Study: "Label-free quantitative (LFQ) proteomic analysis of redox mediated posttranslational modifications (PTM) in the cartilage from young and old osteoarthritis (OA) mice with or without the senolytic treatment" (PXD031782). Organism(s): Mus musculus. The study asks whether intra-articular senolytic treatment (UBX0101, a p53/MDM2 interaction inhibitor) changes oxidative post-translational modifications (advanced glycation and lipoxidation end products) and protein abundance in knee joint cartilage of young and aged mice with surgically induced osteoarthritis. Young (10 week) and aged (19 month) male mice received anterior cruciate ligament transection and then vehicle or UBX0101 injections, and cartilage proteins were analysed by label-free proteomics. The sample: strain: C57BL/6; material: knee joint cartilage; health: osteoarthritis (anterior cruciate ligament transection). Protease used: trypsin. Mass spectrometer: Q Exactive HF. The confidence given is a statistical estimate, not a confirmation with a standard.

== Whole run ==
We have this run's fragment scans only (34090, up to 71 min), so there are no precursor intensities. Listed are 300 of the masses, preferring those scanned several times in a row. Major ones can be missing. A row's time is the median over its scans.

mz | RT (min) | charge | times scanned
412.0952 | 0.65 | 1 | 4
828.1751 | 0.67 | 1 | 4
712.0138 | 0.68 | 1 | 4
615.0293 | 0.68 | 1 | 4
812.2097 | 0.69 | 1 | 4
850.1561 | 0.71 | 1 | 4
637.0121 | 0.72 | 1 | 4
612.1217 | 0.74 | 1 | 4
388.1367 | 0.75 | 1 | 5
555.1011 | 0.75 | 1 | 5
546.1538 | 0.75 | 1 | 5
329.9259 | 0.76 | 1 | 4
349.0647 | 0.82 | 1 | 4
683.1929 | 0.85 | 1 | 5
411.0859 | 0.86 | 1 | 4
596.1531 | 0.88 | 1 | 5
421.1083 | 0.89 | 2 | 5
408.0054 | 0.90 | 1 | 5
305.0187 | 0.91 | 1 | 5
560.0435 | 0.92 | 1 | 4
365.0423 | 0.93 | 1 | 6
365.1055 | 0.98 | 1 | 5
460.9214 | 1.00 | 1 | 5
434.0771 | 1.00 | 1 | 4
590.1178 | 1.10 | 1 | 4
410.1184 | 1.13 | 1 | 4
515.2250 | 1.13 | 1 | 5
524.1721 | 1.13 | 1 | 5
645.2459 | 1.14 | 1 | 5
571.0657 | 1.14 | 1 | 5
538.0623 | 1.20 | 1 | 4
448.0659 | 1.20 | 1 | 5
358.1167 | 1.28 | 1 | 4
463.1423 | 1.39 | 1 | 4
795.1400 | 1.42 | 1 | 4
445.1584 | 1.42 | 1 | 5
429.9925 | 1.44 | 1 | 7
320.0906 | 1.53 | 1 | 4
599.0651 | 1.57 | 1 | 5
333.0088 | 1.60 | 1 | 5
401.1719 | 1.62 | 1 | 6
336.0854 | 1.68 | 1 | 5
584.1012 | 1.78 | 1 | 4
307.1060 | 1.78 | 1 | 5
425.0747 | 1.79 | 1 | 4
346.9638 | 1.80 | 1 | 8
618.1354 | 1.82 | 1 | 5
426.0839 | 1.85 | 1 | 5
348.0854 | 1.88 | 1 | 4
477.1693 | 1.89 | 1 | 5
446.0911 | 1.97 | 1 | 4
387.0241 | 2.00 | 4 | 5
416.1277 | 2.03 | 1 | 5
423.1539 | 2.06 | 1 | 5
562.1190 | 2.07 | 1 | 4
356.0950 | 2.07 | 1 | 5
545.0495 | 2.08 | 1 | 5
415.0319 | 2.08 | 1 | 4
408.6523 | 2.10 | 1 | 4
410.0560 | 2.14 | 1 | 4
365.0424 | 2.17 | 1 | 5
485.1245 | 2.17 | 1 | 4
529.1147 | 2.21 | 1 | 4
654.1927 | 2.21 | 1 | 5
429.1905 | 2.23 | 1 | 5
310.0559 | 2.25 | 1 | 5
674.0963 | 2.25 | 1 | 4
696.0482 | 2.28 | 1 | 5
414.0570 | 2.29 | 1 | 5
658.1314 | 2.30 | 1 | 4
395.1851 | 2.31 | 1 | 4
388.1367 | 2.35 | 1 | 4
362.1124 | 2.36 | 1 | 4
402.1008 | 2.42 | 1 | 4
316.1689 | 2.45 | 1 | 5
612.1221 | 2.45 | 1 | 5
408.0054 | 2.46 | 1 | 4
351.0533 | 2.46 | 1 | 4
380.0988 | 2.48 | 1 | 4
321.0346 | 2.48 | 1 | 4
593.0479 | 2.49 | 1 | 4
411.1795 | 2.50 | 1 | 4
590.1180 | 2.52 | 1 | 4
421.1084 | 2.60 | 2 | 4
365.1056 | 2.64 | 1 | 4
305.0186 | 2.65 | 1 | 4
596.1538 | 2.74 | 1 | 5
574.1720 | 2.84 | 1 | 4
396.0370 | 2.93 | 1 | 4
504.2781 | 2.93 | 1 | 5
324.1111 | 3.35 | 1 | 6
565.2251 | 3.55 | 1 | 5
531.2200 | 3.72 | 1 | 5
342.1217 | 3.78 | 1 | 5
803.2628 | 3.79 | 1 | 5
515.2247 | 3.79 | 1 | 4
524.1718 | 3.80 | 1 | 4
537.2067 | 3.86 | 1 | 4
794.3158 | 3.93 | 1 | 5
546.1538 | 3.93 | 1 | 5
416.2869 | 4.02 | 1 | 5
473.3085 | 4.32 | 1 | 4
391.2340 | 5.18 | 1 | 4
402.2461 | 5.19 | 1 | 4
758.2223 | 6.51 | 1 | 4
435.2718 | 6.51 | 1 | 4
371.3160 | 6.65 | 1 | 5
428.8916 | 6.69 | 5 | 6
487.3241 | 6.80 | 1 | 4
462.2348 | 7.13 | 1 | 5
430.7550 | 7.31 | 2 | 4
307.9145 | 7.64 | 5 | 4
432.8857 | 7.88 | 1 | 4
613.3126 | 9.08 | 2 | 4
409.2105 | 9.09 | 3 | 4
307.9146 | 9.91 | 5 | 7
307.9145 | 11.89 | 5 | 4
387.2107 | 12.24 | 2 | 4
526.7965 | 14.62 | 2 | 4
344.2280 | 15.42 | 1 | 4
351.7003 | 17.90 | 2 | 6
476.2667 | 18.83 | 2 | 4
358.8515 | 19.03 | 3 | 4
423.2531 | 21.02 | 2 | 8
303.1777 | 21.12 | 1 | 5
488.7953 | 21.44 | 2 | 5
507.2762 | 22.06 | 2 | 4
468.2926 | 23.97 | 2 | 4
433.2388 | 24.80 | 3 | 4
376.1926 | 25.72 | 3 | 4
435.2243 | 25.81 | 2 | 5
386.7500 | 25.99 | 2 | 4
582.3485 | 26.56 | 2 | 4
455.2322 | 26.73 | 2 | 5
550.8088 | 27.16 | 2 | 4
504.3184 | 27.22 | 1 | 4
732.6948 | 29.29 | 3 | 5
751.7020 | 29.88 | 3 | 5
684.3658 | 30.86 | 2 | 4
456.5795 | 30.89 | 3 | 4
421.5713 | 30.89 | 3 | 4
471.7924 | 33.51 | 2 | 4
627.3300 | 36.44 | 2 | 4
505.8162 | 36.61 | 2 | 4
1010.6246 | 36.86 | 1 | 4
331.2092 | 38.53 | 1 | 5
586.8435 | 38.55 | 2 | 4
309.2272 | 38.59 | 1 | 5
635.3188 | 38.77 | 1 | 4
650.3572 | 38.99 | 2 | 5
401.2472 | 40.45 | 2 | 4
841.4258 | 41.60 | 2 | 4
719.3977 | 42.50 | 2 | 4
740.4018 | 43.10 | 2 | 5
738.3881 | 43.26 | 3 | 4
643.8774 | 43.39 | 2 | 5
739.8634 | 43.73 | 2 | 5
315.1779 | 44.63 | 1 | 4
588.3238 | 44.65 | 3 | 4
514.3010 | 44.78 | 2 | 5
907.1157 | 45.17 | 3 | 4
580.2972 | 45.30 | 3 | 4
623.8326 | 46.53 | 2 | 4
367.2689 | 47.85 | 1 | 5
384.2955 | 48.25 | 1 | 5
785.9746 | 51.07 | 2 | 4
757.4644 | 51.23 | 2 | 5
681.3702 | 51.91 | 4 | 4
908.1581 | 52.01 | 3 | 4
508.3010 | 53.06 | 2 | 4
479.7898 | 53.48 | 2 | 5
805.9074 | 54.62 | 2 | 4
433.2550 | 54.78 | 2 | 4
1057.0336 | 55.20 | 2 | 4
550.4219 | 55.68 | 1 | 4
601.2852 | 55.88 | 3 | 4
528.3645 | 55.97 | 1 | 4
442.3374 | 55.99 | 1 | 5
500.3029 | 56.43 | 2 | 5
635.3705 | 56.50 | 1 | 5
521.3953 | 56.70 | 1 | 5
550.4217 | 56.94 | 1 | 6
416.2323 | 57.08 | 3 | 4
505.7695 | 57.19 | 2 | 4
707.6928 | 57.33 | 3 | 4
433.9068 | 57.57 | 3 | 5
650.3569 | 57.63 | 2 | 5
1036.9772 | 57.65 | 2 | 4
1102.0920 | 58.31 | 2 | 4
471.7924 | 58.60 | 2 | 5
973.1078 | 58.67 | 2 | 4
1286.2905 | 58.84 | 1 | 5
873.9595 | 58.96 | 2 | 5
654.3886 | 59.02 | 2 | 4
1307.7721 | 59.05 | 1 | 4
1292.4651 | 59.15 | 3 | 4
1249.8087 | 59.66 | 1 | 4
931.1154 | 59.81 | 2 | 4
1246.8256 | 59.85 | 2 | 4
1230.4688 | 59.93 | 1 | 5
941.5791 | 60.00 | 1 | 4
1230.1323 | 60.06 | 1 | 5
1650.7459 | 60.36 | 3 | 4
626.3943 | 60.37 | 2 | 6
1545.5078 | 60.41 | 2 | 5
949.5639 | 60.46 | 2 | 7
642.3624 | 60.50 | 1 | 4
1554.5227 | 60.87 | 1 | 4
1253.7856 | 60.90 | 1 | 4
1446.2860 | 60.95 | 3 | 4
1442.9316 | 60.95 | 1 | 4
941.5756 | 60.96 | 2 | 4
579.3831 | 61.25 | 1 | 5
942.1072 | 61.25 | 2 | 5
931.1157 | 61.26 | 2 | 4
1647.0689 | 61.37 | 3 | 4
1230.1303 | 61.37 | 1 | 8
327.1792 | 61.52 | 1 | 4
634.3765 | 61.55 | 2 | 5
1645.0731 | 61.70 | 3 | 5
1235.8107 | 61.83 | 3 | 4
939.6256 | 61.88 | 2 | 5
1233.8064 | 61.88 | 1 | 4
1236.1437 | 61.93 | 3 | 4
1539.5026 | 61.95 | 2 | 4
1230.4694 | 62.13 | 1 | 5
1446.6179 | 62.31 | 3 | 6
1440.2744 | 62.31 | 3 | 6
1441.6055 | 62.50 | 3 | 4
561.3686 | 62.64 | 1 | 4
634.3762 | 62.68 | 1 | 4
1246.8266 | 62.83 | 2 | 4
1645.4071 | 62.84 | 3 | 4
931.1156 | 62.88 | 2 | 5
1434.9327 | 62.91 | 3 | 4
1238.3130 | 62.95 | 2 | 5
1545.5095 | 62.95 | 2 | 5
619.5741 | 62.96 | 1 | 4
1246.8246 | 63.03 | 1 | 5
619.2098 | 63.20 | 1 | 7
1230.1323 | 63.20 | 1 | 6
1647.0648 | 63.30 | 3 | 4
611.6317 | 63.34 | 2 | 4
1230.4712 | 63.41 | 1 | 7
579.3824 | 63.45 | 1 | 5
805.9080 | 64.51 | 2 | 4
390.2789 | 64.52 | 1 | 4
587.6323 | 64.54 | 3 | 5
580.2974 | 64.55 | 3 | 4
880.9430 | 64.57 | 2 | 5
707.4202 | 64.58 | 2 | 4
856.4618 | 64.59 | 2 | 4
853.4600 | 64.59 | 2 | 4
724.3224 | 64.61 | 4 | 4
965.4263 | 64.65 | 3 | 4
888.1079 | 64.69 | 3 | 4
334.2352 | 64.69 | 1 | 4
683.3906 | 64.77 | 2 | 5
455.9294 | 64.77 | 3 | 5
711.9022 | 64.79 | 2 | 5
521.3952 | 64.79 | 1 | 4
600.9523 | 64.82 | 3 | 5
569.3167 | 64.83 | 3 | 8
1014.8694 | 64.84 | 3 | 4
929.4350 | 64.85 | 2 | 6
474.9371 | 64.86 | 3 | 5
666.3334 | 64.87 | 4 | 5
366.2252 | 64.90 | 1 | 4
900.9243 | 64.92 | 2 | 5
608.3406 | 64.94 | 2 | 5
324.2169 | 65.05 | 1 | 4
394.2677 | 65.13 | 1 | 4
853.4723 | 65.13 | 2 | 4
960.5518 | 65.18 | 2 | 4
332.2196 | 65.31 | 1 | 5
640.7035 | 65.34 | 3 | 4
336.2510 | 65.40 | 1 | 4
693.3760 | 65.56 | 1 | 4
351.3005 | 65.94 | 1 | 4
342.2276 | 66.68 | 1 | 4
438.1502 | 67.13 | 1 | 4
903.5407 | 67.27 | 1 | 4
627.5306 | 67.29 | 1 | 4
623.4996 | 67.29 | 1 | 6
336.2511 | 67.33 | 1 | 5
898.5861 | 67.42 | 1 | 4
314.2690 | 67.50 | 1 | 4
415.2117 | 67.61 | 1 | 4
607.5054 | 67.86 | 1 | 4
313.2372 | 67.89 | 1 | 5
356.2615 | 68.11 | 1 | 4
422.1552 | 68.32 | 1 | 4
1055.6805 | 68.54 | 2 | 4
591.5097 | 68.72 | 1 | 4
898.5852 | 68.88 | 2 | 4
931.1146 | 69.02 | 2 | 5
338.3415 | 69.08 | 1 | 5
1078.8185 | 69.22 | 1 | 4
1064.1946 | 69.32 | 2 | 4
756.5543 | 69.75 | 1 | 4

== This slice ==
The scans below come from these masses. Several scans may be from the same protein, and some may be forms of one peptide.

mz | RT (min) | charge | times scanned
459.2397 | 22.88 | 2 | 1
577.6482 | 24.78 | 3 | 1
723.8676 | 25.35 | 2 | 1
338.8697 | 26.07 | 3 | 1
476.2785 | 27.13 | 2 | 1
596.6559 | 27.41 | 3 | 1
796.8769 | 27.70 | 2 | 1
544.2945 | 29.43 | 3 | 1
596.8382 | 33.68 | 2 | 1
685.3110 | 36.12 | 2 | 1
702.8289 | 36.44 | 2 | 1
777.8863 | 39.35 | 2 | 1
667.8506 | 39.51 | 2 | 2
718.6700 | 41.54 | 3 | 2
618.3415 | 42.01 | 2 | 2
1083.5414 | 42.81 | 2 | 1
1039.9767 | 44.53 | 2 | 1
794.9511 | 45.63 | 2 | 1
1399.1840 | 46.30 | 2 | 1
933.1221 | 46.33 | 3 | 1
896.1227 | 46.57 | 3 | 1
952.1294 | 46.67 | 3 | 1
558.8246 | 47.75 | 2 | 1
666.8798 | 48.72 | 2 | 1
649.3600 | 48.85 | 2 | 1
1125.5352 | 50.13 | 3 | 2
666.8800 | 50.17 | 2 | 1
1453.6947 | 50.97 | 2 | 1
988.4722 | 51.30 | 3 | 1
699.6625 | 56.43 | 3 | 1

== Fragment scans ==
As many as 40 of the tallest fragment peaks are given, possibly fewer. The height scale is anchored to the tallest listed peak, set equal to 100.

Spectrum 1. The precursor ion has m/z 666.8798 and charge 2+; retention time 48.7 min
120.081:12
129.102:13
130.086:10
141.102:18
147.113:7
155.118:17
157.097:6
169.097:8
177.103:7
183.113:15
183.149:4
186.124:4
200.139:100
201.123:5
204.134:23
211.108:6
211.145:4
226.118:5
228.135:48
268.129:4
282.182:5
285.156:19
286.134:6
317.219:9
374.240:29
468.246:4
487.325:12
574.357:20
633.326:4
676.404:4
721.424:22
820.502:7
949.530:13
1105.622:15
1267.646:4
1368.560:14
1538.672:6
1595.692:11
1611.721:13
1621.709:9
Ions assigned: none made
Interpretation: none found

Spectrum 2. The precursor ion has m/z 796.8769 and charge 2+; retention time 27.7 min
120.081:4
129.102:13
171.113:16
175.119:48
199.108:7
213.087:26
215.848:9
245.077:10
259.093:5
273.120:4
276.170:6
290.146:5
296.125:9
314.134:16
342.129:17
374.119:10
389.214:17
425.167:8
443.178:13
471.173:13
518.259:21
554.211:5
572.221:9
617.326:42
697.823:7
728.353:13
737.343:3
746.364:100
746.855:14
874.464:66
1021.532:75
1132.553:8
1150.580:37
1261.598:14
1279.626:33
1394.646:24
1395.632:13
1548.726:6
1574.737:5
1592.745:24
Ions assigned:
- y1+ +R, 175.119
- y2+ +D, 290.146
- y3+ +V, 389.214
- y4+ +E, 518.259
- y5+ +V, 617.326
- y6+ +E, 746.364
- y7+ +K, 874.464
- y8+ +F, 1021.532
- y9+ +E, 1150.580
- y10+ +E, 1279.626
- y11+ +D, 1394.646
- y11++, 697.823
- b2+ +TP, 199.108
- b3+ +D, 314.134
- b4+ +E, 443.178
- b5+ +E, 572.221
- y2-NH3+, 273.120
- y6-H2O+, 728.353
- y9-H2O+, 1132.553
- y10-H2O+, 1261.598
- y12-H2O++, 737.343
- b3-H2O+, 296.125
- b4-H2O+, 425.167
- b5-H2O+, 554.211
- a2+, 171.113
- p+, 1592.745
- internal PD, 213.087
- internal DE, 245.077
- internal EE, 259.093
- internal FK, 276.170
- internal PDE, 342.129
- internal DEE, 374.119
- internal PDEE, 471.173
- Imm-F, 120.081
Interpretation: TPDEEFKEVEVDR (99%)
From: Collagen alpha-1(XII) chain (Col12a1, Q60847)

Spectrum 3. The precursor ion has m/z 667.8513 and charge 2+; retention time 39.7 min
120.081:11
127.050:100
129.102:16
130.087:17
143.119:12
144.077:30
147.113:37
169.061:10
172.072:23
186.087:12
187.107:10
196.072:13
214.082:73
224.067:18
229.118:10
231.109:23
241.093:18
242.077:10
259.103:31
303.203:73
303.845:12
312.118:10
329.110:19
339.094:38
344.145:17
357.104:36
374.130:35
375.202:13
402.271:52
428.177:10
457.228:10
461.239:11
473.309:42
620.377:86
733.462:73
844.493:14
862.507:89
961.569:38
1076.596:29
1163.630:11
Ions assigned:
- y1+ +K, 147.113
- y3+ +GV, 303.203
- y4+ +V, 402.271
- y5+ +A, 473.309
- y6+ +F, 620.377
- y7+ +I, 733.462
- y8+ +E, 862.507
- y9+ +V, 961.569
- y10+ +D, 1076.596
- y11+ +S, 1163.630
- b1+ +[+57.0215]-N, 172.072
- b2+ +S, 259.103
- b3+ +D, 374.130
- y1-H2O+, 129.102
- y1-NH3+, 130.087
- y8-H2O+, 844.493
- b2-H2O+, 241.093
- b2-NH3+, 242.077
- b3-NH3+, 357.104
- a1+, 144.077
- a2+, 231.109
- internal VE, 229.118
- internal DVE, 344.145
- internal FAVG, 375.202
- internal DVEI, 457.228
- internal EIFA, 461.239
- Imm-F, 120.081
Interpretation: [+57.0215]-NSDVEIFAVGVK (85%)
From: Collagen alpha-1(XII) chain (Col12a1, Q60847)

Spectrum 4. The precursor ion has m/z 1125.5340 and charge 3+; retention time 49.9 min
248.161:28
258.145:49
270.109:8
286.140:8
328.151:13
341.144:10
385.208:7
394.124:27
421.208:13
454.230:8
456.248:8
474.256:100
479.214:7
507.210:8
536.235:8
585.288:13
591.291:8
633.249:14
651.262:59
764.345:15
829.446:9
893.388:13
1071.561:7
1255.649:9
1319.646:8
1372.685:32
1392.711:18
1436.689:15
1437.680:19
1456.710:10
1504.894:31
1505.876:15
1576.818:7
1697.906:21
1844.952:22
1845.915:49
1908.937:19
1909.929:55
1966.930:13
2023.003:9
Ions assigned:
- y2+ +TK, 248.161
- y4+ +PE, 474.256
- y7+ +NLQ, 829.446
- y9+ +IE, 1071.561
- y11+ +TM[+15.9949], 1319.646
- y12+ +H, 1456.710
- y17+, 1909.929
- y18+ +L, 2023.003
- b2+ +[+57.0215]-SL, 258.145
- b3+ +Y, 421.208
- b4+ +D, 536.235
- b5+ +D, 651.262
- b6+ +I, 764.345
- b7+ +E, 893.388
- y4-H2O+, 456.248
- y5-NH3+, 585.288
- y11-CH4SO+, 1255.649
- y12-CH4SO+, 1392.711
- b5-H2O+, 633.249
- internal PGD, 270.109
- internal PET, 328.151
- internal PGDA, 341.144
- internal YDD, 394.124
- internal PGDAI, 454.230
- internal LYDD, 507.210
- internal PGDAIH, 591.291
Interpretation: [+57.0215]-SLYDDIEAGETTLPGDAIHTM[+15.9949]IENLQPETK (40%)
From: Collagen alpha-1(XII) chain (Col12a1, Q60847), if the peptide is right

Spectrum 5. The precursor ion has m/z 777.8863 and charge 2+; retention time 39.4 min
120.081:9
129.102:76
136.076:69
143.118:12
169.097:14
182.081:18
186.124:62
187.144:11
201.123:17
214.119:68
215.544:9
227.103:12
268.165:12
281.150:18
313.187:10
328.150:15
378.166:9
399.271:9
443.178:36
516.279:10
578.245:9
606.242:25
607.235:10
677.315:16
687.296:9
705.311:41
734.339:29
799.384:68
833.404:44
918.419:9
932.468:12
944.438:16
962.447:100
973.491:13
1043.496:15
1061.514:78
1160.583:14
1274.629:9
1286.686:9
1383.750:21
Ions assigned:
- y1+ +Y, 182.081
- y2+ +V, 281.150
- b7+, 799.384
- b8+ +Y, 962.447
- b9+ +V, 1061.514
- b10+ +V, 1160.583
- b11+ +N, 1274.629
- y3-NH3+, 378.166
- b8-H2O+, 944.438
- b9-H2O+, 1043.496
- a2+, 201.123
- internal VN-CO, 186.124
- internal VN, 214.119
- internal PE, 227.103
- internal VVN, 313.187
- internal PET, 328.150
- internal PETD, 443.178
- internal PETDY, 606.242
- internal PETDYV, 705.311
- Imm-Y, 136.076
Interpretation: DLKPETDYVVNVY (99%)
From: Collagen alpha-1(XII) chain (Col12a1, Q60847)

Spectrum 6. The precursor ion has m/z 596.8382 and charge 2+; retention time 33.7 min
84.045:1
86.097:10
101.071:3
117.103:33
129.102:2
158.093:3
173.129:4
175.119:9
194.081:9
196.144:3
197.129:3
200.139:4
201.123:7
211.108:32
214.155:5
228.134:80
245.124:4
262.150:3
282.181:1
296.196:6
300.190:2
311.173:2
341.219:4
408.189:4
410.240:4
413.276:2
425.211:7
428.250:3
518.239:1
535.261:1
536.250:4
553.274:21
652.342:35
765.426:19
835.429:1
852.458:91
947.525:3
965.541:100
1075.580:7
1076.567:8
Ions assigned:
- y1+ +R, 175.119
- y2+ +S, 262.150
- y3+ +Y, 425.211
- y4+ +Q, 553.274
- y5+ +V, 652.342
- y6+ +L, 765.426
- y7+ +S, 852.458
- y8+ +I, 965.541
- b2+ +VQ, 228.134
- b3+ +I, 341.219
- b4+ +S, 428.250
- y1-NH3+, 158.093
- y2-NH3+, 245.124
- y3-NH3+, 408.189
- y4-H2O+, 535.261
- y4-NH3+, 536.250
- y7-NH3+, 835.429
- y8-H2O+, 947.525
- y9-NH3+, 1076.567
- b2-NH3+, 211.108
- b4-H2O+, 410.240
- a2+, 200.139
- internal IS-CO, 173.129
- internal IS, 201.123
- internal SLV-H2O, 282.181
- internal SLV, 300.190
- internal ISLV, 413.276
- Imm-Q-NH3, 84.045
- Imm-L/I, 86.097
- Imm-Q, 101.071
Interpretation: VQISLVQYSR (99%)
From: Collagen alpha-1(XII) chain (Col12a1, Q60847)

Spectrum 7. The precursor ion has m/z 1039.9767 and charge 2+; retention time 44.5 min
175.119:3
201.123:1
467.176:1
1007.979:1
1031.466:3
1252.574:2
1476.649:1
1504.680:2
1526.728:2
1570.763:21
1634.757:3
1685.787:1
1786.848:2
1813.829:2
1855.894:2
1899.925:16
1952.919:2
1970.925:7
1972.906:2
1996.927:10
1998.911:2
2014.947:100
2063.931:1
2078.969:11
Ions assigned:
- y1+ +R, 175.119
- b4+, 467.176
- b14+, 1504.680
- a2+, 201.123
- p-NH3++, 1031.466
Interpretation: DITDTSIGAYWTSAP[+15.9949]GMVR with a sodium ion in place of a proton (+21.982 Da); the site is not settled (25%) / DITDTSIGAYWTSAPGM[+15.9949]VR and a sodium ion in place of a proton (+21.982 Da), position not fixed by the fragments (10%)
From: Collagen alpha-1(XII) chain (Col12a1, Q60847), if the peptide is right

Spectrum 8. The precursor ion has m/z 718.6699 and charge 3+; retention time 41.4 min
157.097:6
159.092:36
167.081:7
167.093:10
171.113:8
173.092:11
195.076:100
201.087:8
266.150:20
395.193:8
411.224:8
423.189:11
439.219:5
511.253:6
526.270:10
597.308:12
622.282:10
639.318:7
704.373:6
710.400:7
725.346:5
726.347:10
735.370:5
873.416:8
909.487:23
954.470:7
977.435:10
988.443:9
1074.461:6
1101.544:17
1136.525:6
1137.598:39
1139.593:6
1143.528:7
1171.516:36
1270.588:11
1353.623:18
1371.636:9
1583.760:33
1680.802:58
Ions assigned:
- y3+ +TYK, 411.224
- y5+ +H[+57.0215]V, 704.373
- y7+ +SY, 954.470
- y8+ +F, 1101.544
- y13+, 1583.760
- y14+ +P, 1680.802
- b2+ +AE, 201.087
- a2+, 173.092
- Imm-W, 159.092
Interpretation: AEWSPPGDNVFSYH[+57.0215]VTYK (40%)
From: Collagen alpha-1(XII) chain (Col12a1, Q60847), if the peptide is right

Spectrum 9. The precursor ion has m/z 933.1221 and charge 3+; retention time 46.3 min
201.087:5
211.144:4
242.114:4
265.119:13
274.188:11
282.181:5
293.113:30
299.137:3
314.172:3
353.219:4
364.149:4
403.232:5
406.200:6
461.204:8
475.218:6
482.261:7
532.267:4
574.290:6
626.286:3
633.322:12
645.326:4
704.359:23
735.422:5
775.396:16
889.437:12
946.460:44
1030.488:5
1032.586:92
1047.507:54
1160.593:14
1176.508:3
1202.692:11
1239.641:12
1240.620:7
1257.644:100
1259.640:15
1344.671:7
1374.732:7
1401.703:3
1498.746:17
Ions assigned:
- y2+ +VR, 274.188
- y3+ +E, 403.232
- y5+ +TE, 633.322
- y6+ +A, 704.359
- y7+ +A, 775.396
- y8+ +N, 889.437
- y9+ +G, 946.460
- y10+ +T, 1047.507
- y11+ +L, 1160.593
- y12+ +P, 1257.644
- y13+ +S, 1344.671
- y14+ +G, 1401.703
- y15+ +P, 1498.746
- b2+ +YE, 293.113
- b3+ +I, 406.200
- y10-NH3+, 1030.488
- y12-H2O+, 1239.641
- y12-NH3+, 1240.620
- b4-H2O+, 475.218
- b5-H2O+, 574.290
- a2+, 265.119
- internal PL, 211.144
- internal SGP, 242.114
- internal SGPG, 299.137
- internal IAE, 314.172
Interpretation: YEISVIAEYSSGPGSPLTGNAATEEVR (99%)
From: Collagen alpha-1(XII) chain (Col12a1, Q60847)
Probably mixed in: AEYEGDGIPTVFVSVAGR, charge 2, m/z 933.96; its peaks: b2+ 201.087, b3+ 364.149, y10+ 1032.586, y12+ 1202.692, y14+ 1374.732

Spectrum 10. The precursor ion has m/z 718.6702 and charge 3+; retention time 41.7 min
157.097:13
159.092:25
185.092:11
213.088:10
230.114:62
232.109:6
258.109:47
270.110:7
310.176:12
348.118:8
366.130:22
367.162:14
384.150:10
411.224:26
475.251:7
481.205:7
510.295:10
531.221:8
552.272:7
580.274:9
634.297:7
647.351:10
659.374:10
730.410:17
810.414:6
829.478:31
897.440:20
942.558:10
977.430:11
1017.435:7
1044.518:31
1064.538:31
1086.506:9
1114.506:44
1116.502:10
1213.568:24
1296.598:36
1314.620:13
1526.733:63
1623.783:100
Ions assigned:
- y2+ +YK, 310.176
- y3+ +T, 411.224
- y4+ +V, 510.295
- y5+ +H, 647.351
- y6+ +Y, 810.414
- y7+ +S, 897.440
- y8+ +F, 1044.518
- y13+, 1526.733
- y14+ +P, 1623.783
- b2+ +[+57.0215]-AE, 258.109
- b4+ +WS, 531.221
- a2+, 230.114
- internal SP-CO, 157.097
- internal SP, 185.092
- internal PGD, 270.110
- internal PPGD, 367.162
- internal PGDN, 384.150
- internal PPGDN, 481.205
- internal PPGDNV, 580.274
- Imm-W, 159.092
Interpretation: [+57.0215]-AEWSPPGDNVFSYHVTYK (70%)
From: Collagen alpha-1(XII) chain (Col12a1, Q60847), if the peptide is right

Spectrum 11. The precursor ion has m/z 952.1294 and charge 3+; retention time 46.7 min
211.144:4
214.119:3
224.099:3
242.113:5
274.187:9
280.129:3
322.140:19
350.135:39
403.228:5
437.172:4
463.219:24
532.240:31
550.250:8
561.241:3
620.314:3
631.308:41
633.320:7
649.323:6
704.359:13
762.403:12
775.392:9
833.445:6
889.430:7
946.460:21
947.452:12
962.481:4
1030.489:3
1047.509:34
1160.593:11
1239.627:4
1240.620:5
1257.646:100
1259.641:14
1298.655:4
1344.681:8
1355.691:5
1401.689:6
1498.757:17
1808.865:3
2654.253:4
Compared with scan 9, this peptide measures about 57.02 Da heavier. Shared peaks include scan 9's y8+, y9+, y10+, y11+, y12+, y13+, y14+ and y15+. Shifted by that mass: that scan's b2+ to 350.135, b3+ to 463.219.
Ions assigned:
- y2+ +VR, 274.187
- y3+ +E, 403.228
- y5+ +TE, 633.320
- y6+ +A, 704.359
- y7+ +A, 775.392
- y8+ +N, 889.430
- y9+ +G, 946.460
- y10+ +T, 1047.509
- y11+ +L, 1160.593
- y12+ +P, 1257.646
- y13+ +S, 1344.681
- y14+ +G, 1401.689
- y15+ +P, 1498.757
- b2+ +[+57.0215]-YE, 350.135
- b3+ +I, 463.219
- b4+ +S, 550.250
- b5+ +V, 649.323
- b6+ +I, 762.403
- b7+ +A, 833.445
- b8+ +E, 962.481
- y10-NH3+, 1030.489
- y12-H2O+, 1239.627
- y12-NH3+, 1240.620
- y12-H2O++, 620.314
- b4-H2O+, 532.240
- b5-H2O+, 631.308
- a2+, 322.140
- internal PL, 211.144
- internal SGP, 242.113
Interpretation: [+57.0215]-YEISVIAEYSSGPGSPLTGNAATEEVR (75%)
From: Collagen alpha-1(XII) chain (Col12a1, Q60847), if the peptide is right

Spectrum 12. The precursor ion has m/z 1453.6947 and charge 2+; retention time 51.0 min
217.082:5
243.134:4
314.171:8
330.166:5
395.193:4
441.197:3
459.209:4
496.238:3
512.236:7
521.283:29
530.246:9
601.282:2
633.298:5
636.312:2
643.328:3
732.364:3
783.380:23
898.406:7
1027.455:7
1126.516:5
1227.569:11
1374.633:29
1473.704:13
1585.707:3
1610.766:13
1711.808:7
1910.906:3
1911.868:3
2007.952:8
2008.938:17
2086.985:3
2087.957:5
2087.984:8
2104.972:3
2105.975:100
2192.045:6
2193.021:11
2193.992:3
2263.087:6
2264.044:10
Ions assigned:
- y4+, 521.283
- y5+ +D, 636.312
- y6+ +F, 783.380
- y7+ +D, 898.406
- y8+ +E, 1027.455
- y9+ +V, 1126.516
- y10+ +T, 1227.569
- y11+ +F, 1374.633
- y12+ +V, 1473.704
- y13+ +H, 1610.766
- y14+ +T, 1711.808
- y17+ +PAE, 2008.938
- y18+ +P, 2105.975
- y19+ +S, 2193.021
- y20+ +A, 2264.044
- b2+ +SE, 217.082
- b3+ +L, 330.166
- b4+ +E, 459.209
- b5+ +A, 530.246
- b6+ +I, 643.328
- y18-H2O+, 2087.984
- b4-H2O+, 441.197
- b5-H2O+, 512.236
- internal EL, 243.134
- internal LEA, 314.171
- internal PPAE, 395.193
- internal PPAET, 496.238
- internal PPAETH, 633.298
Interpretation: SELEAIASPPAETHVFTVEDFDAFQR (99%)
From: Collagen alpha-1(XII) chain (Col12a1, Q60847)

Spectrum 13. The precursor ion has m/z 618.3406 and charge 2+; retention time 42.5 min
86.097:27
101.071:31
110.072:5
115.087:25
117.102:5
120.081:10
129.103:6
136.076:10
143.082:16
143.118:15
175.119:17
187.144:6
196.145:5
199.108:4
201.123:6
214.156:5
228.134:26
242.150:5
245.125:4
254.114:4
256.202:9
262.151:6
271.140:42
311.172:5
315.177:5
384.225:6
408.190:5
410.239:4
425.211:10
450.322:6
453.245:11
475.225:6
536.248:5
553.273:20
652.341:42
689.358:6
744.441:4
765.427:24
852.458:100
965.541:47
Compared with scan 6, the neutral mass is about 43.00 Da heavier. Recurring here: that scan's y1+, y2+, y3+, y4+, y5+, y6+, y7+ and y8+. Moved by the same mass: that scan's b2+ to 271.140, b3+ to 384.225.
Ions assigned:
- y1+ +R, 175.119
- y2+ +S, 262.151
- y3+ +Y, 425.211
- y4+ +Q, 553.273
- y5+ +V, 652.341
- y6+ +L, 765.427
- y7+ +S, 852.458
- y8+ +I, 965.541
- b1+ +[+43.0058]-V, 143.082
- b2+ +Q, 271.140
- b3+ +I, 384.225
- y2-NH3+, 245.125
- y3-NH3+, 408.190
- y4-NH3+, 536.248
- b2-NH3+, 254.114
- b4-H2O+, 453.245
- a1+, 115.087
- internal IS, 201.123
- internal QI-CO, 214.156
- internal VQ, 228.134
- internal QI, 242.150
- Imm-L/I, 86.097
- Imm-Q, 101.071
- Imm-Y, 136.076
Interpretation: [+43.0058]-VQISLVQYSR (85%)
From: Collagen alpha-1(XII) chain (Col12a1, Q60847)

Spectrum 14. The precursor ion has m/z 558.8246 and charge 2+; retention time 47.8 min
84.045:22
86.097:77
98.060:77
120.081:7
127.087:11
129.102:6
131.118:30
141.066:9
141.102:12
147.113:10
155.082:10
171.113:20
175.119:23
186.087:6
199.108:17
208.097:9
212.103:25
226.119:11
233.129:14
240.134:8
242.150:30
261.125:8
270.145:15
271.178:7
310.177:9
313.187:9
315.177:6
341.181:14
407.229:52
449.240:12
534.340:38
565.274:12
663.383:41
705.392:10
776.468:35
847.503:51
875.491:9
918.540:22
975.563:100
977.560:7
Ions assigned:
- y1+ +K, 147.113
- y2+ +Y, 310.177
- y3+ +P, 407.229
- y6+ +ANL, 705.392
- y8+ +AV, 875.491
- b2+ +LQ, 242.150
- b3+ +A, 313.187
- y1-H2O+, 129.102
- Imm-Q-NH3, 84.045
- Imm-L/I, 86.097
Interpretation: LQAVANLPYK (99%)
From: Collagen alpha-1(XII) chain (Col12a1, Q60847)

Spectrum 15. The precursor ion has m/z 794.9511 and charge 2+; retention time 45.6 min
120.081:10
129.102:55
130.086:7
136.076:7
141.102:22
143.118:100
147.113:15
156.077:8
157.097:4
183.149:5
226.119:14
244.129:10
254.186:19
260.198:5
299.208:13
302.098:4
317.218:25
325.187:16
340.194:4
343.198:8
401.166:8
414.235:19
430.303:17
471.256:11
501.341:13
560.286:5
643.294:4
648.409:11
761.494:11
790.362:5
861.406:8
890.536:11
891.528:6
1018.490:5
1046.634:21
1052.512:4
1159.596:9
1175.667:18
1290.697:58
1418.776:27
Ions assigned:
- y1+ +K, 147.113
- y2+ +I, 260.198
- y3+ +G, 317.218
- y4+ +I, 430.303
- y5+ +A, 501.341
- y6+ +F, 648.409
- y7+ +L, 761.494
- y8+ +E, 890.536
- y10+ +GV, 1046.634
- y11+ +E, 1175.667
- y12+ +D, 1290.697
- b2+ +[+57.0215]-LK, 299.208
- b3+ +D, 414.235
- b8++, 471.256
- b10+ +FA, 1159.596
- y1-H2O+, 129.102
- y1-NH3+, 130.086
- a1+, 143.118
- internal GV, 157.097
- internal KD, 244.129
- internal DEG, 302.098
- internal DEGV, 401.166
- Imm-F, 120.081
Interpretation: [+57.0215]-LKDEGVELFAIGIK (75%)
From: Collagen alpha-1(XII) chain (Col12a1, Q60847), if the peptide is right

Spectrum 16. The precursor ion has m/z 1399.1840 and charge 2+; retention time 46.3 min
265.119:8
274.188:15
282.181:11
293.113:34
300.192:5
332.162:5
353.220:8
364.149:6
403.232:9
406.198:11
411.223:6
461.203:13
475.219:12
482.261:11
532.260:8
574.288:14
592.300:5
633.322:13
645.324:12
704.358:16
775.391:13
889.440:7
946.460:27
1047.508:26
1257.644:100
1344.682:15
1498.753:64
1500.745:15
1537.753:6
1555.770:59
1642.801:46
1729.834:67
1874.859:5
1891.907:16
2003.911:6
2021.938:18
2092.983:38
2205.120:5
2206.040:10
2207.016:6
The same neutral mass as scan 9, at another charge and at about the same time. Shared peaks include that scan's y6+, y7+, y8+, y9+, y10+, y12+, y13+ and y15+.
Ions assigned:
- y2+ +VR, 274.188
- y3+ +E, 403.232
- y5+ +TE, 633.322
- y6+ +A, 704.358
- y7+ +A, 775.391
- y8+ +N, 889.440
- y9+ +G, 946.460
- y10+ +T, 1047.508
- y12+ +PL, 1257.644
- y13+ +S, 1344.682
- y15+ +PG, 1498.753
- y16+ +G, 1555.770
- y17+ +S, 1642.801
- y18+ +S, 1729.834
- y20+ +EY, 2021.938
- y21+ +A, 2092.983
- b2+ +YE, 293.113
- b3+ +I, 406.198
- b5+ +SV, 592.300
- y16-H2O+, 1537.753
- b4-H2O+, 475.219
- b5-H2O+, 574.288
- a2+, 265.119
- internal ISV-H2O, 282.181
- internal ISV, 300.192
- internal AEY, 364.149
Interpretation: YEISVIAEYSSGPGSPLTGNAATEEVR (99%)
From: Collagen alpha-1(XII) chain (Col12a1, Q60847)

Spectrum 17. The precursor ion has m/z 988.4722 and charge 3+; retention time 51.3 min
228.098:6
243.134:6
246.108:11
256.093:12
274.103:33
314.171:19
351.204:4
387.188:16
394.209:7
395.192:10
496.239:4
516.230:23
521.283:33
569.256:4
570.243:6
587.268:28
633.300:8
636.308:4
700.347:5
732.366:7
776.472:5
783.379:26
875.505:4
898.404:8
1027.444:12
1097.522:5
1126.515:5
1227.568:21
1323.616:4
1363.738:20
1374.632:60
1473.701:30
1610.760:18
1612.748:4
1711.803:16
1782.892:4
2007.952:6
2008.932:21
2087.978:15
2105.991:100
Relative to scan 12, this peptide measures about 57.02 Da heavier. The peaks in common include that scan's y9+, y10+, y11+, y12+, y13+, y14+, y17+ and y18+. Moved by the same mass: scan 12's b2+ to 274.103, b3+ to 387.188, b4+ to 516.230, b5+ to 587.268, b6+ to 700.347.
Ions assigned:
- y4+, 521.283
- y5+ +D, 636.308
- y6+ +F, 783.379
- y7+ +D, 898.404
- y8+ +E, 1027.444
- y9+ +V, 1126.515
- y10+ +T, 1227.568
- y11+ +F, 1374.632
- y12+ +V, 1473.701
- y13+ +H, 1610.760
- y14+ +T, 1711.803
- y17+ +PAE, 2008.932
- y18+ +P, 2105.991
- b2+ +[+57.0215]-SE, 274.103
- b3+ +L, 387.188
- b4+ +E, 516.230
- b5+ +A, 587.268
- b6+ +I, 700.347
- y18-H2O+, 2087.978
- b2-H2O+, 256.093
- b5-H2O+, 569.256
- a2+, 246.108
- internal EL, 243.134
- internal LEA, 314.171
- internal PPAE, 395.192
- internal PPAET, 496.239
- internal PPAETH, 633.300
Interpretation: [+57.0215]-SELEAIASPPAETHVFTVEDFDAFQR (70%)
From: Collagen alpha-1(XII) chain (Col12a1, Q60847), if the peptide is right

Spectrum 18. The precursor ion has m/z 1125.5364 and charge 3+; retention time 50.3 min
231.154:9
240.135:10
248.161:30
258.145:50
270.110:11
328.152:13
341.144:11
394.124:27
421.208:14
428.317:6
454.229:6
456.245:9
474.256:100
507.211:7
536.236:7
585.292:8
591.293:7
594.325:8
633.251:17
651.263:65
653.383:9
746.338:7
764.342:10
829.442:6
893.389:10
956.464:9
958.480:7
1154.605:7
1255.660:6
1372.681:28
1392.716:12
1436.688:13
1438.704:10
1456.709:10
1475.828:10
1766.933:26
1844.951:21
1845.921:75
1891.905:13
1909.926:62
Ions assigned:
- y2+ +TK, 248.161
- y4+ +PE, 474.256
- y7+ +NLQ, 829.442
- y8+ +E, 958.480
- y12+, 1456.709
- y17+, 1909.926
- b2+ +[+57.0215]-SL, 258.145
- b3+ +Y, 421.208
- b4+ +D, 536.236
- b5+ +D, 651.263
- b6+ +I, 764.342
- b7+ +E, 893.389
- y4-H2O+, 456.245
- y5-NH3+, 585.292
- y10-CH4SO+, 1154.605
- y11-CH4SO+, 1255.660
- y12-CH4SO+, 1392.716
- y12-H2O+, 1438.704
- b2-H2O+, 240.135
- b5-H2O+, 633.251
- b6-H2O+, 746.338
- internal PGD, 270.110
- internal PET, 328.152
- internal PGDA, 341.144
- internal YDD, 394.124
- internal PGDAI, 454.229
- internal LYDD, 507.211
- internal PGDAIH, 591.293
Interpretation: [+57.0215]-SLYDDIEAGETTLPGDAIHTM[+15.9949]IENLQPETK (40%)
From: Collagen alpha-1(XII) chain (Col12a1, Q60847), if the peptide is right

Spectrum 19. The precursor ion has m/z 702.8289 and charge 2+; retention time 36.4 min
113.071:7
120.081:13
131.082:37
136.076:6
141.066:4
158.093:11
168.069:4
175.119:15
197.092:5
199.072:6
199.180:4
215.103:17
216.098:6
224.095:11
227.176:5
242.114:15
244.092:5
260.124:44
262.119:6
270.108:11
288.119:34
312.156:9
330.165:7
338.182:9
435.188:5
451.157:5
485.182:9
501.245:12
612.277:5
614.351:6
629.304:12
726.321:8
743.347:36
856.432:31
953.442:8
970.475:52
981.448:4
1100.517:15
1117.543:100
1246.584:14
Ions assigned:
- y1+ +R, 175.119
- y2+ +Y, 338.182
- y3+ +Y, 501.245
- y4+ +Q, 629.304
- y5+ +N, 743.347
- y6+ +L, 856.432
- y7+ +N, 970.475
- y8+ +F, 1117.543
- y9+ +E, 1246.584
- b2+ +[+57.0215]-TE, 288.119
- b3+ +F, 435.188
- y1-NH3+, 158.093
- y4-NH3+, 612.277
- y5-NH3+, 726.321
- y7-NH3+, 953.442
- y8-NH3+, 1100.517
- b2-H2O+, 270.108
- a1+, 131.082
- a2+, 260.124
- internal FN, 262.119
- Imm-F, 120.081
- Imm-Y, 136.076
Interpretation: [+57.0215]-TEFNLNQYYR (85%)
From: Collagen alpha-1(XII) chain (Col12a1, Q60847)

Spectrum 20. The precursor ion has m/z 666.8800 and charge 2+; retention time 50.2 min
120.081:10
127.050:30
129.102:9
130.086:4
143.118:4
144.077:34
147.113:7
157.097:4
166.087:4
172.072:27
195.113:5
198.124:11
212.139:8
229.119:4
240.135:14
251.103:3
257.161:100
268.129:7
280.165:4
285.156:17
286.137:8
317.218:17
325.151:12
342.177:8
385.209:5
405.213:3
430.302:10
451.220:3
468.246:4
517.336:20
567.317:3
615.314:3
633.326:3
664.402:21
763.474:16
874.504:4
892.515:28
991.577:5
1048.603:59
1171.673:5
Ions assigned:
- y1+ +K, 147.113
- y3+ +GI, 317.218
- y4+ +L, 430.302
- y5+ +S, 517.336
- y6+ +F, 664.402
- y7+ +V, 763.474
- y8+ +E, 892.515
- y9+ +V, 991.577
- y10+ +G, 1048.603
- b1+ +[+57.0215]-N, 172.072
- b2+ +I, 285.156
- b3+ +G, 342.177
- y1-H2O+, 129.102
- y1-NH3+, 130.086
- y8-H2O+, 874.504
- b2-NH3+, 268.129
- b3-NH3+, 325.151
- a1+, 144.077
- a2+, 257.161
- internal GV, 157.097
- internal VE, 229.119
- internal GVEV, 385.209
- internal FSLG, 405.213
- Imm-F, 120.081
Interpretation: [+57.0215]-NIGVEVFSLGIK (70%)
From: Collagen alpha-1(XII) chain (Col12a1, Q60847), if the peptide is right

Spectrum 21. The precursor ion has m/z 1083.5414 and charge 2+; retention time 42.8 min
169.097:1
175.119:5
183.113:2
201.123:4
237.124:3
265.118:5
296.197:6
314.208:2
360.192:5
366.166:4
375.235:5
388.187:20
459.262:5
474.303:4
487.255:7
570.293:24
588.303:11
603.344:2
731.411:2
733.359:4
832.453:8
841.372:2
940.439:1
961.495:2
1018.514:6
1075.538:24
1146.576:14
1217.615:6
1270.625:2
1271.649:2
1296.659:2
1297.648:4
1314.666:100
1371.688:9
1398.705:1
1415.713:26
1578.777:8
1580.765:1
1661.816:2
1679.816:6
Ions assigned:
- y1+ +R, 175.119
- y3+ +TV, 375.235
- y4+ +V, 474.303
- y5+ +E, 603.344
- y6+ +Q, 731.411
- y7+ +T, 832.453
- y8+ +E, 961.495
- y9+ +G, 1018.514
- y10+ +G, 1075.538
- y11+ +A, 1146.576
- y12+ +A, 1217.615
- y13+ +P, 1314.666
- y14+ +T, 1415.713
- y15+ +Y, 1578.777
- y16+ +T, 1679.816
- b3+ +[-17.0265]-QYL, 388.187
- b4+ +V, 487.255
- b5+ +T, 588.303
- y13-H2O+, 1296.659
- y13-NH3+, 1297.648
- y16-H2O+, 1661.816
- b5-H2O+, 570.293
- b6-H2O+, 733.359
- a3+, 360.192
- a4+, 459.262
- internal PA, 169.097
- internal VT-H2O, 183.113
- internal VT, 201.123
- internal TY-CO, 237.124
- internal TY, 265.118
- internal LVT-H2O, 296.197
- internal LVT, 314.208
- internal TYT, 366.166
Interpretation: [-17.0265]-QYLVTYTPAAGGETQEVTVR (99%)
From: Collagen alpha-1(XII) chain (Col12a1, Q60847)

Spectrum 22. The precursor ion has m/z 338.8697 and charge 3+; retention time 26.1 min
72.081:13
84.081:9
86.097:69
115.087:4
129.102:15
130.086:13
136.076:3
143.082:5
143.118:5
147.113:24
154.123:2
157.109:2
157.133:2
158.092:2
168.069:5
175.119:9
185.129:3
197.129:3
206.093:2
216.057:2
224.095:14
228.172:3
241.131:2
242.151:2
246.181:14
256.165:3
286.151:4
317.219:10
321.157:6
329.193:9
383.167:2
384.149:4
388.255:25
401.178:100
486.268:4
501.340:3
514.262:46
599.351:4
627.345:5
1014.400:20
Ions assigned:
- y1+ +K, 147.113
- y2+ +V, 246.181
- y3+ +A, 317.219
- y4+ +A, 388.255
- y5+ +L, 501.340
- b2+ +RE, 286.151
- b3+ +D, 401.178
- b4+ +L, 514.262
- b5+ +L, 627.345
- y1-H2O+, 129.102
- y1-NH3+, 130.086
- y2-H2O+, 228.172
- b3-H2O+, 383.167
- b3-NH3+, 384.149
- a4+, 486.268
- a5+, 599.351
- internal AA-CO, 115.087
- internal AA, 143.082
- internal LA-CO, 157.133
- internal LA, 185.129
- internal AAV, 242.151
- internal LAA, 256.165
- Imm-V, 72.081
- Imm-K-NH3, 84.081
- Imm-L/I, 86.097
Interpretation: REDLLAAVK (99%)
From: Collagen alpha-1(XII) chain (Col12a1, Q60847)

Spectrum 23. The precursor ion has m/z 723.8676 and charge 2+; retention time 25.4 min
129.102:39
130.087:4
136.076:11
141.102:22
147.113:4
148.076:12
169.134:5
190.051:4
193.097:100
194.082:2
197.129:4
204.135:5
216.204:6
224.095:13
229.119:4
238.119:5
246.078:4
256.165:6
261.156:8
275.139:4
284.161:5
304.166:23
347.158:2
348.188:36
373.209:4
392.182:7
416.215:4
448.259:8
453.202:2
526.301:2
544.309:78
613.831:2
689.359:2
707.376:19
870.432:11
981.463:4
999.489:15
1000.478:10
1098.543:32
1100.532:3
Ions assigned:
- y1+ +K, 147.113
- y2+ +G, 204.135
- y3+ +G, 261.156
- y4+ +S, 348.188
- y6+ +PV, 544.309
- y7+ +Y, 707.376
- y8+ +Y, 870.432
- y9+ +E, 999.489
- y10+ +V, 1098.543
- y11++ +K, 613.831
- b3+ +[+57.0215]-YKV, 448.259
- b7+, 1000.478
- y1-H2O+, 129.102
- y1-NH3+, 130.087
- y6-H2O+, 526.301
- y7-H2O+, 689.359
- y9-H2O+, 981.463
- a1+, 193.097
- internal PV-CO, 169.134
- internal PV, 197.129
- internal VE, 229.119
- internal PVS, 284.161
- internal VEY, 392.182
- Imm-Y, 136.076
Interpretation: [+57.0215]-YKVEYYPVSGGK (90%)
From: Collagen alpha-1(XII) chain (Col12a1, Q60847)

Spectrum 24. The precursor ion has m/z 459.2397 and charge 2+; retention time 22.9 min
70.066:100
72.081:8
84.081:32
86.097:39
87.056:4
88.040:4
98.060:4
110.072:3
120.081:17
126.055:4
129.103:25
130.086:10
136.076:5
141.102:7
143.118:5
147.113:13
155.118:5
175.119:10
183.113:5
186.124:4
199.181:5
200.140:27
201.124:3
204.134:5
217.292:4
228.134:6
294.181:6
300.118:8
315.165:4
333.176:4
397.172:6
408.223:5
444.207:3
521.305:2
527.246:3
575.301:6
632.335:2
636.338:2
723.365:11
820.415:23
Ions assigned:
- y1+ +K, 147.113
- y2+ +F, 294.181
- y3+ +N, 408.223
- y4+ +L, 521.305
- y5+ +D, 636.338
- y6+ +S, 723.365
- y7+ +P, 820.415
- b4+, 397.172
- y1-H2O+, 129.103
- y1-NH3+, 130.086
- internal LN-CO, 200.140
- internal LN, 228.134
- internal PSD, 300.118
- internal PSDLN, 527.246
- Imm-P, 70.066
- Imm-K-NH3, 84.081
- Imm-L/I, 86.097
- Imm-N, 87.056
- Imm-D, 88.040
- Imm-F, 120.081
Interpretation: PPSDLNFK (99%)
From: Collagen alpha-1(XII) chain (Col12a1, Q60847)

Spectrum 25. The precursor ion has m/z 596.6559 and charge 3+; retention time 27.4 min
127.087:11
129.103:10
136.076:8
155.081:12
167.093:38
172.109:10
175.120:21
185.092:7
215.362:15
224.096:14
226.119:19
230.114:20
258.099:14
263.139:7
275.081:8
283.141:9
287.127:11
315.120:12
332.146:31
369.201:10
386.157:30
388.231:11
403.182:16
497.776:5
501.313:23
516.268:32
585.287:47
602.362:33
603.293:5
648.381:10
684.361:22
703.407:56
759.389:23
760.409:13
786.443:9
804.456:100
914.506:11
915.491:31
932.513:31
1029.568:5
Ions assigned:
- y1+ +R, 175.120
- y3+ +NV, 388.231
- y4+ +L, 501.313
- y5+ +T, 602.362
- y6+ +T, 703.407
- y7+ +T, 804.456
- y8+ +Q, 932.513
- y9+ +P, 1029.568
- b2+ +[+57.0215]-HH, 332.146
- b3+ +A, 403.182
- b4+ +L, 516.268
- b5+ +S, 603.293
- b7+ +VG, 759.389
- y7-H2O+, 786.443
- y8-H2O+, 914.506
- y8-NH3+, 915.491
- b5-H2O+, 585.287
- b6-H2O+, 684.361
- a1+, 167.093
- internal GP-CO, 127.087
- internal GP, 155.081
- internal PQ, 226.119
- internal QT, 230.114
- internal GPQ, 283.141
Interpretation: [+57.0215]-HHALSVGPQTTTLNVR (45%) / HH[+57.0215]ALSVGPQTTTLNVR (15%) / H[+57.0215]HALSVGPQTTTLNVR (15%)
From: Collagen alpha-1(XII) chain (Col12a1, Q60847), if the peptide is right

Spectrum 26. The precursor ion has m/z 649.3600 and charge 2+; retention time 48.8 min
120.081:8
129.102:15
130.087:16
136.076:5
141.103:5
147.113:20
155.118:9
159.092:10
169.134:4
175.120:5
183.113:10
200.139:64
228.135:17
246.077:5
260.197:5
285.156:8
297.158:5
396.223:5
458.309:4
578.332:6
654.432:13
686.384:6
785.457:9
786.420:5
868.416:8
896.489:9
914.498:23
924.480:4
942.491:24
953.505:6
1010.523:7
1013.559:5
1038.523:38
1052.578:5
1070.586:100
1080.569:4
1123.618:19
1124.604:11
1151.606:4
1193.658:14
Ions assigned: none made
Interpretation: no reliable match

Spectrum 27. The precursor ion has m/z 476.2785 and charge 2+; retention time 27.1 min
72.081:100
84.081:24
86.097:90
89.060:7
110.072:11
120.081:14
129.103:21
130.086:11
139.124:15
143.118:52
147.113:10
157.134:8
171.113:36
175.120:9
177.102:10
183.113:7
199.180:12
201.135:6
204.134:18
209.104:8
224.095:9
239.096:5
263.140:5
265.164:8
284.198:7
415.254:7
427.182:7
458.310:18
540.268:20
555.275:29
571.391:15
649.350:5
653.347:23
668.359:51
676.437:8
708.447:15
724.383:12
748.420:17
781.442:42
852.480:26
Ions assigned:
- y1+ +K, 147.113
- y2+ +G, 204.134
- y5+ +ITD[+21.9819], 555.275
- y6+ +I, 668.359
- y7+ +I, 781.442
- y8+ +A, 852.480
- b2+ +VA, 171.113
- b3+ +I, 284.198
- b7+, 748.420
- y1-H2O+, 129.103
- y1-NH3+, 130.086
- a2+, 143.118
- Imm-V, 72.081
- Imm-K-NH3, 84.081
- Imm-L/I, 86.097
Interpretation: VAIIITDGK plus a sodium ion in place of a proton (+21.982 Da), site not determined (90%)
From: Collagen alpha-1(XII) chain (Col12a1, Q60847)

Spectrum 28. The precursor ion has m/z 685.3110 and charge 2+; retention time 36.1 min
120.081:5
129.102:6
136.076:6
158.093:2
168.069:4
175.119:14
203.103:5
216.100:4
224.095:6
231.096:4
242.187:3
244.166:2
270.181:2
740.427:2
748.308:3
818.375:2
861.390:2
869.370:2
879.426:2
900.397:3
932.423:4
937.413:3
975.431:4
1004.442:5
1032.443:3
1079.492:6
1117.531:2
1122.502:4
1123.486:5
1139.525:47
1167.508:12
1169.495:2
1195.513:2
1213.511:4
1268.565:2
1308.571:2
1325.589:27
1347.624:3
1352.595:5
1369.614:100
Ions assigned:
- y1+ +R, 175.119
- y8+, 1117.531
- y9+ +E[+21.9819], 1268.565
- b7+, 869.370
- b8+ +Y, 1032.443
- b9+ +Y, 1195.513
- y1-NH3+, 158.093
- a8+, 1004.442
- a9+, 1167.508
- p+, 1369.614
- Imm-F, 120.081
- Imm-Y, 136.076
Interpretation: TEFNLNQYYR, carrying a sodium ion in place of a proton (+21.982 Da) at an undetermined site (40%)
From: Collagen alpha-1(XII) chain (Col12a1, Q60847), if the peptide is right

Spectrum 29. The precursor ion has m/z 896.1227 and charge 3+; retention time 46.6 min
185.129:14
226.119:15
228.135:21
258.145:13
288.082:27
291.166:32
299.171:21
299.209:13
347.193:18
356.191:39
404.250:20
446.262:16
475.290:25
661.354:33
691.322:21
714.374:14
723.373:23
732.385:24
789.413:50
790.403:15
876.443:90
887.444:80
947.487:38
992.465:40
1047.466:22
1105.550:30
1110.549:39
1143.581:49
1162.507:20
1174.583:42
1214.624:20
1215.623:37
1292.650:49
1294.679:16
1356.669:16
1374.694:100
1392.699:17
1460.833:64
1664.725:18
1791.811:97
Ions assigned:
- y3+ +SGK, 291.166
- y4+ +L, 404.250
- y5+ +A, 475.290
- y7+ +GE, 661.354
- y8+ +A, 732.385
- y9+ +G, 789.413
- y10+ +S, 876.443
- y11+ +A, 947.487
- y12+ +Y, 1110.549
- y14+ +AL, 1294.679
- b2+ +[+57.0215]-LK, 299.209
- b6+, 714.374
- b8+ +YD, 992.465
- b9+ +L, 1105.550
- b12+ +SVT, 1392.699
- b10-H2O+, 1174.583
- b12-H2O+, 1374.694
- b13-H2O++, 723.373
- internal AL, 185.129
- internal KE, 258.145
Interpretation: [+57.0215]-LKEGTQYDLSVTALYASGAGEALSGK (60%) / LK[+57.0215]EGTQYDLSVTALYASGAGEALSGK (5%)
From: Collagen alpha-1(XII) chain (Col12a1, Q60847), if the peptide is right

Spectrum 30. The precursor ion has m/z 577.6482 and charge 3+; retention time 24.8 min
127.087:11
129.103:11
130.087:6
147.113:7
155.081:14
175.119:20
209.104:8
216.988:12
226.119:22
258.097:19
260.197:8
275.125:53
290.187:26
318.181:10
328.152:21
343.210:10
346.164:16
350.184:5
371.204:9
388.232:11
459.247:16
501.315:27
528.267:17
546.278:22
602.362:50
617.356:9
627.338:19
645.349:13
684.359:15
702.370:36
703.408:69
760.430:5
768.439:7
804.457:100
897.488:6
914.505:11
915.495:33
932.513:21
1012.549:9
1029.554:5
Ions assigned:
- y1+ +R, 175.119
- y3+ +NV, 388.232
- y4+ +L, 501.315
- y5+ +T, 602.362
- y6+ +T, 703.408
- y7+ +T, 804.457
- y8+ +Q, 932.513
- b2+ +HH, 275.125
- b3+ +A, 346.164
- b4+ +L, 459.247
- b5+ +S, 546.278
- b6+ +V, 645.349
- b7+ +G, 702.370
- y3-NH3+, 371.204
- y8-H2O+, 914.505
- y8-NH3+, 915.495
- y9-NH3+, 1012.549
- b3-H2O+, 328.152
- b5-H2O+, 528.267
- b6-H2O+, 627.338
- b7-H2O+, 684.359
- a6+, 617.356
- internal GP-CO, 127.087
- internal GP, 155.081
- internal HA, 209.104
- internal PQ, 226.119
Interpretation: HHALSVGPQTTTLNVR (99%)
From: Collagen alpha-1(XII) chain (Col12a1, Q60847)

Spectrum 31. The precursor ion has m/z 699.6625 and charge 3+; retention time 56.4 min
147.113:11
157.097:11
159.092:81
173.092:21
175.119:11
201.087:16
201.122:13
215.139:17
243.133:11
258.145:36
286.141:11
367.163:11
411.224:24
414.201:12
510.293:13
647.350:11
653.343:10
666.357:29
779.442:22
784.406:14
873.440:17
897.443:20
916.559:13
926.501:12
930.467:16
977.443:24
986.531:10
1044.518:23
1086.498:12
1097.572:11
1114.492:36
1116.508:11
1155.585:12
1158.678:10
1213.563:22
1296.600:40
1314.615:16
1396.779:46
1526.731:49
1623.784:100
Ions assigned:
- y1+ +K, 147.113
- y3+ +TY, 411.224
- y4+ +V, 510.293
- y5+ +H, 647.350
- y7+ +SY, 897.443
- y8+ +F, 1044.518
- y13+, 1526.731
- y14+ +P, 1623.784
- b2+ +AE, 201.087
- a2+, 173.092
- internal VT, 201.122
- internal PPGD, 367.163
- Imm-W, 159.092
Interpretation: AEWSPPGDNVFSYHVTYK (99%)
From: Collagen alpha-1(XII) chain (Col12a1, Q60847)

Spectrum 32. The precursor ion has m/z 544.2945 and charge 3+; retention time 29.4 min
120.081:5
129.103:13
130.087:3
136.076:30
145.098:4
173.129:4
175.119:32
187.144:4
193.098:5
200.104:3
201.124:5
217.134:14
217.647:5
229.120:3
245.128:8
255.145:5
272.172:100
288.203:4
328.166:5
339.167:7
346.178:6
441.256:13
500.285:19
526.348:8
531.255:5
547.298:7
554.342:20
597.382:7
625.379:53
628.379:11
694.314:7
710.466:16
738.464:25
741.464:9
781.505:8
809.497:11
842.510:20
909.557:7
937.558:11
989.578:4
Ions assigned:
- y1+ +R, 175.119
- y2+ +P, 272.172
- y5+ +SGD, 531.255
- y6+ +Y, 694.314
- b3+ +[+57.0215]-RVQ, 441.256
- b4+ +I, 554.342
- b5+ +A, 625.379
- b6+ +L, 738.464
- b7+ +A, 809.497
- b8+ +Q, 937.558
- y2-NH3+, 255.145
- a4+, 526.348
- a5+, 597.382
- a6+, 710.466
- a7+, 781.505
- a8+, 909.557
- internal AQ, 200.104
- Imm-Y, 136.076
Interpretation: [+57.0215]-RVQIALAQYSGDPR (70%)
From: Collagen alpha-1(XII) chain (Col12a1, Q60847), if the peptide is right

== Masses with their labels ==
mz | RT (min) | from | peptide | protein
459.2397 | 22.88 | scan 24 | PPSDLNFK | Col12a1
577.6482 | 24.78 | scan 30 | HHALSVGPQTTTLNVR | Col12a1
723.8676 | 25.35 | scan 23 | [+57.0215]-YKVEYYPVSGGK | Col12a1
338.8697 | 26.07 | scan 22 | REDLLAAVK | Col12a1
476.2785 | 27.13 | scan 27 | VAIIITDGK and a sodium ion in place of a proton (+21.982 Da), position not fixed by the fragments | Col12a1
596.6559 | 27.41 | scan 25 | [+57.0215]-HHALSVGPQTTTLNVR (only a guess) | Col12a1, if the peptide is right
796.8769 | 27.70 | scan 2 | TPDEEFKEVEVDR | Col12a1
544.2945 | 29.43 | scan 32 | [+57.0215]-RVQIALAQYSGDPR (uncertain) | Col12a1, if the peptide is right
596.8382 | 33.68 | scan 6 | VQISLVQYSR | Col12a1
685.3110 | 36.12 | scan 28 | TEFNLNQYYR + a sodium ion in place of a proton (+21.982 Da) (site open) (only a guess) | Col12a1, if the peptide is right
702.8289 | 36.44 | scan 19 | [+57.0215]-TEFNLNQYYR | Col12a1
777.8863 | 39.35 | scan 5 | DLKPETDYVVNVY | Col12a1
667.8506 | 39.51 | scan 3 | [+57.0215]-NSDVEIFAVGVK | Col12a1
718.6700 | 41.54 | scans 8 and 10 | [+57.0215]-AEWSPPGDNVFSYHVTYK (uncertain) | Col12a1, if the peptide is right
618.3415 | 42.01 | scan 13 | [+43.0058]-VQISLVQYSR | Col12a1
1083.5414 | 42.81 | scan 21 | [-17.0265]-QYLVTYTPAAGGETQEVTVR | Col12a1
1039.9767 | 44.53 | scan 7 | DITDTSIGAYWTSAP[+15.9949]GMVR plus a sodium ion in place of a proton (+21.982 Da), site not determined (only a guess) | Col12a1, if the peptide is right
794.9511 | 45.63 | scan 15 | [+57.0215]-LKDEGVELFAIGIK (uncertain) | Col12a1, if the peptide is right
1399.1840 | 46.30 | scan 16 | YEISVIAEYSSGPGSPLTGNAATEEVR | Col12a1
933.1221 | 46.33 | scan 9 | YEISVIAEYSSGPGSPLTGNAATEEVR | Col12a1
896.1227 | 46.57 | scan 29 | [+57.0215]-LKEGTQYDLSVTALYASGAGEALSGK (uncertain) | Col12a1, if the peptide is right
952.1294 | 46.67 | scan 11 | [+57.0215]-YEISVIAEYSSGPGSPLTGNAATEEVR (uncertain) | Col12a1, if the peptide is right
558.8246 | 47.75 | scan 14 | LQAVANLPYK | Col12a1
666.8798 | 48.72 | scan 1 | unknown | -
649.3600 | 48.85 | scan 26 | unknown | -
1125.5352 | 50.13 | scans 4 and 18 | [+57.0215]-SLYDDIEAGETTLPGDAIHTM[+15.9949]IENLQPETK (only a guess) | Col12a1, if the peptide is right
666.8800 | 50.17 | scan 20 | [+57.0215]-NIGVEVFSLGIK (uncertain) | Col12a1, if the peptide is right
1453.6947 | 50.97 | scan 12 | SELEAIASPPAETHVFTVEDFDAFQR | Col12a1
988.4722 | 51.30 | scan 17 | [+57.0215]-SELEAIASPPAETHVFTVEDFDAFQR (uncertain) | Col12a1, if the peptide is right
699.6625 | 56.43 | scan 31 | AEWSPPGDNVFSYHVTYK | Col12a1

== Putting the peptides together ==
- Scans 2, 3, 5, 6, 9, 12, 13, 14, 16, 19, 21, 22, 23, 24, 27, 30 and 31: 15 peptides of Collagen alpha-1(XII) chain (Col12a1, Q60847). These scans cover residues 27-34, 190-208, 244-252, 377-392, 477-486, 566-577, 582-607, 650-667, 788-814, 843-862, 1263-1272, 1415-1426, 1443-1455 and 1602-1614 of its 3120 residues. Scans 4, 7, 8, 10, 11, 15, 17, 18, 20, 25, 28, 29 and 32 may belong here too.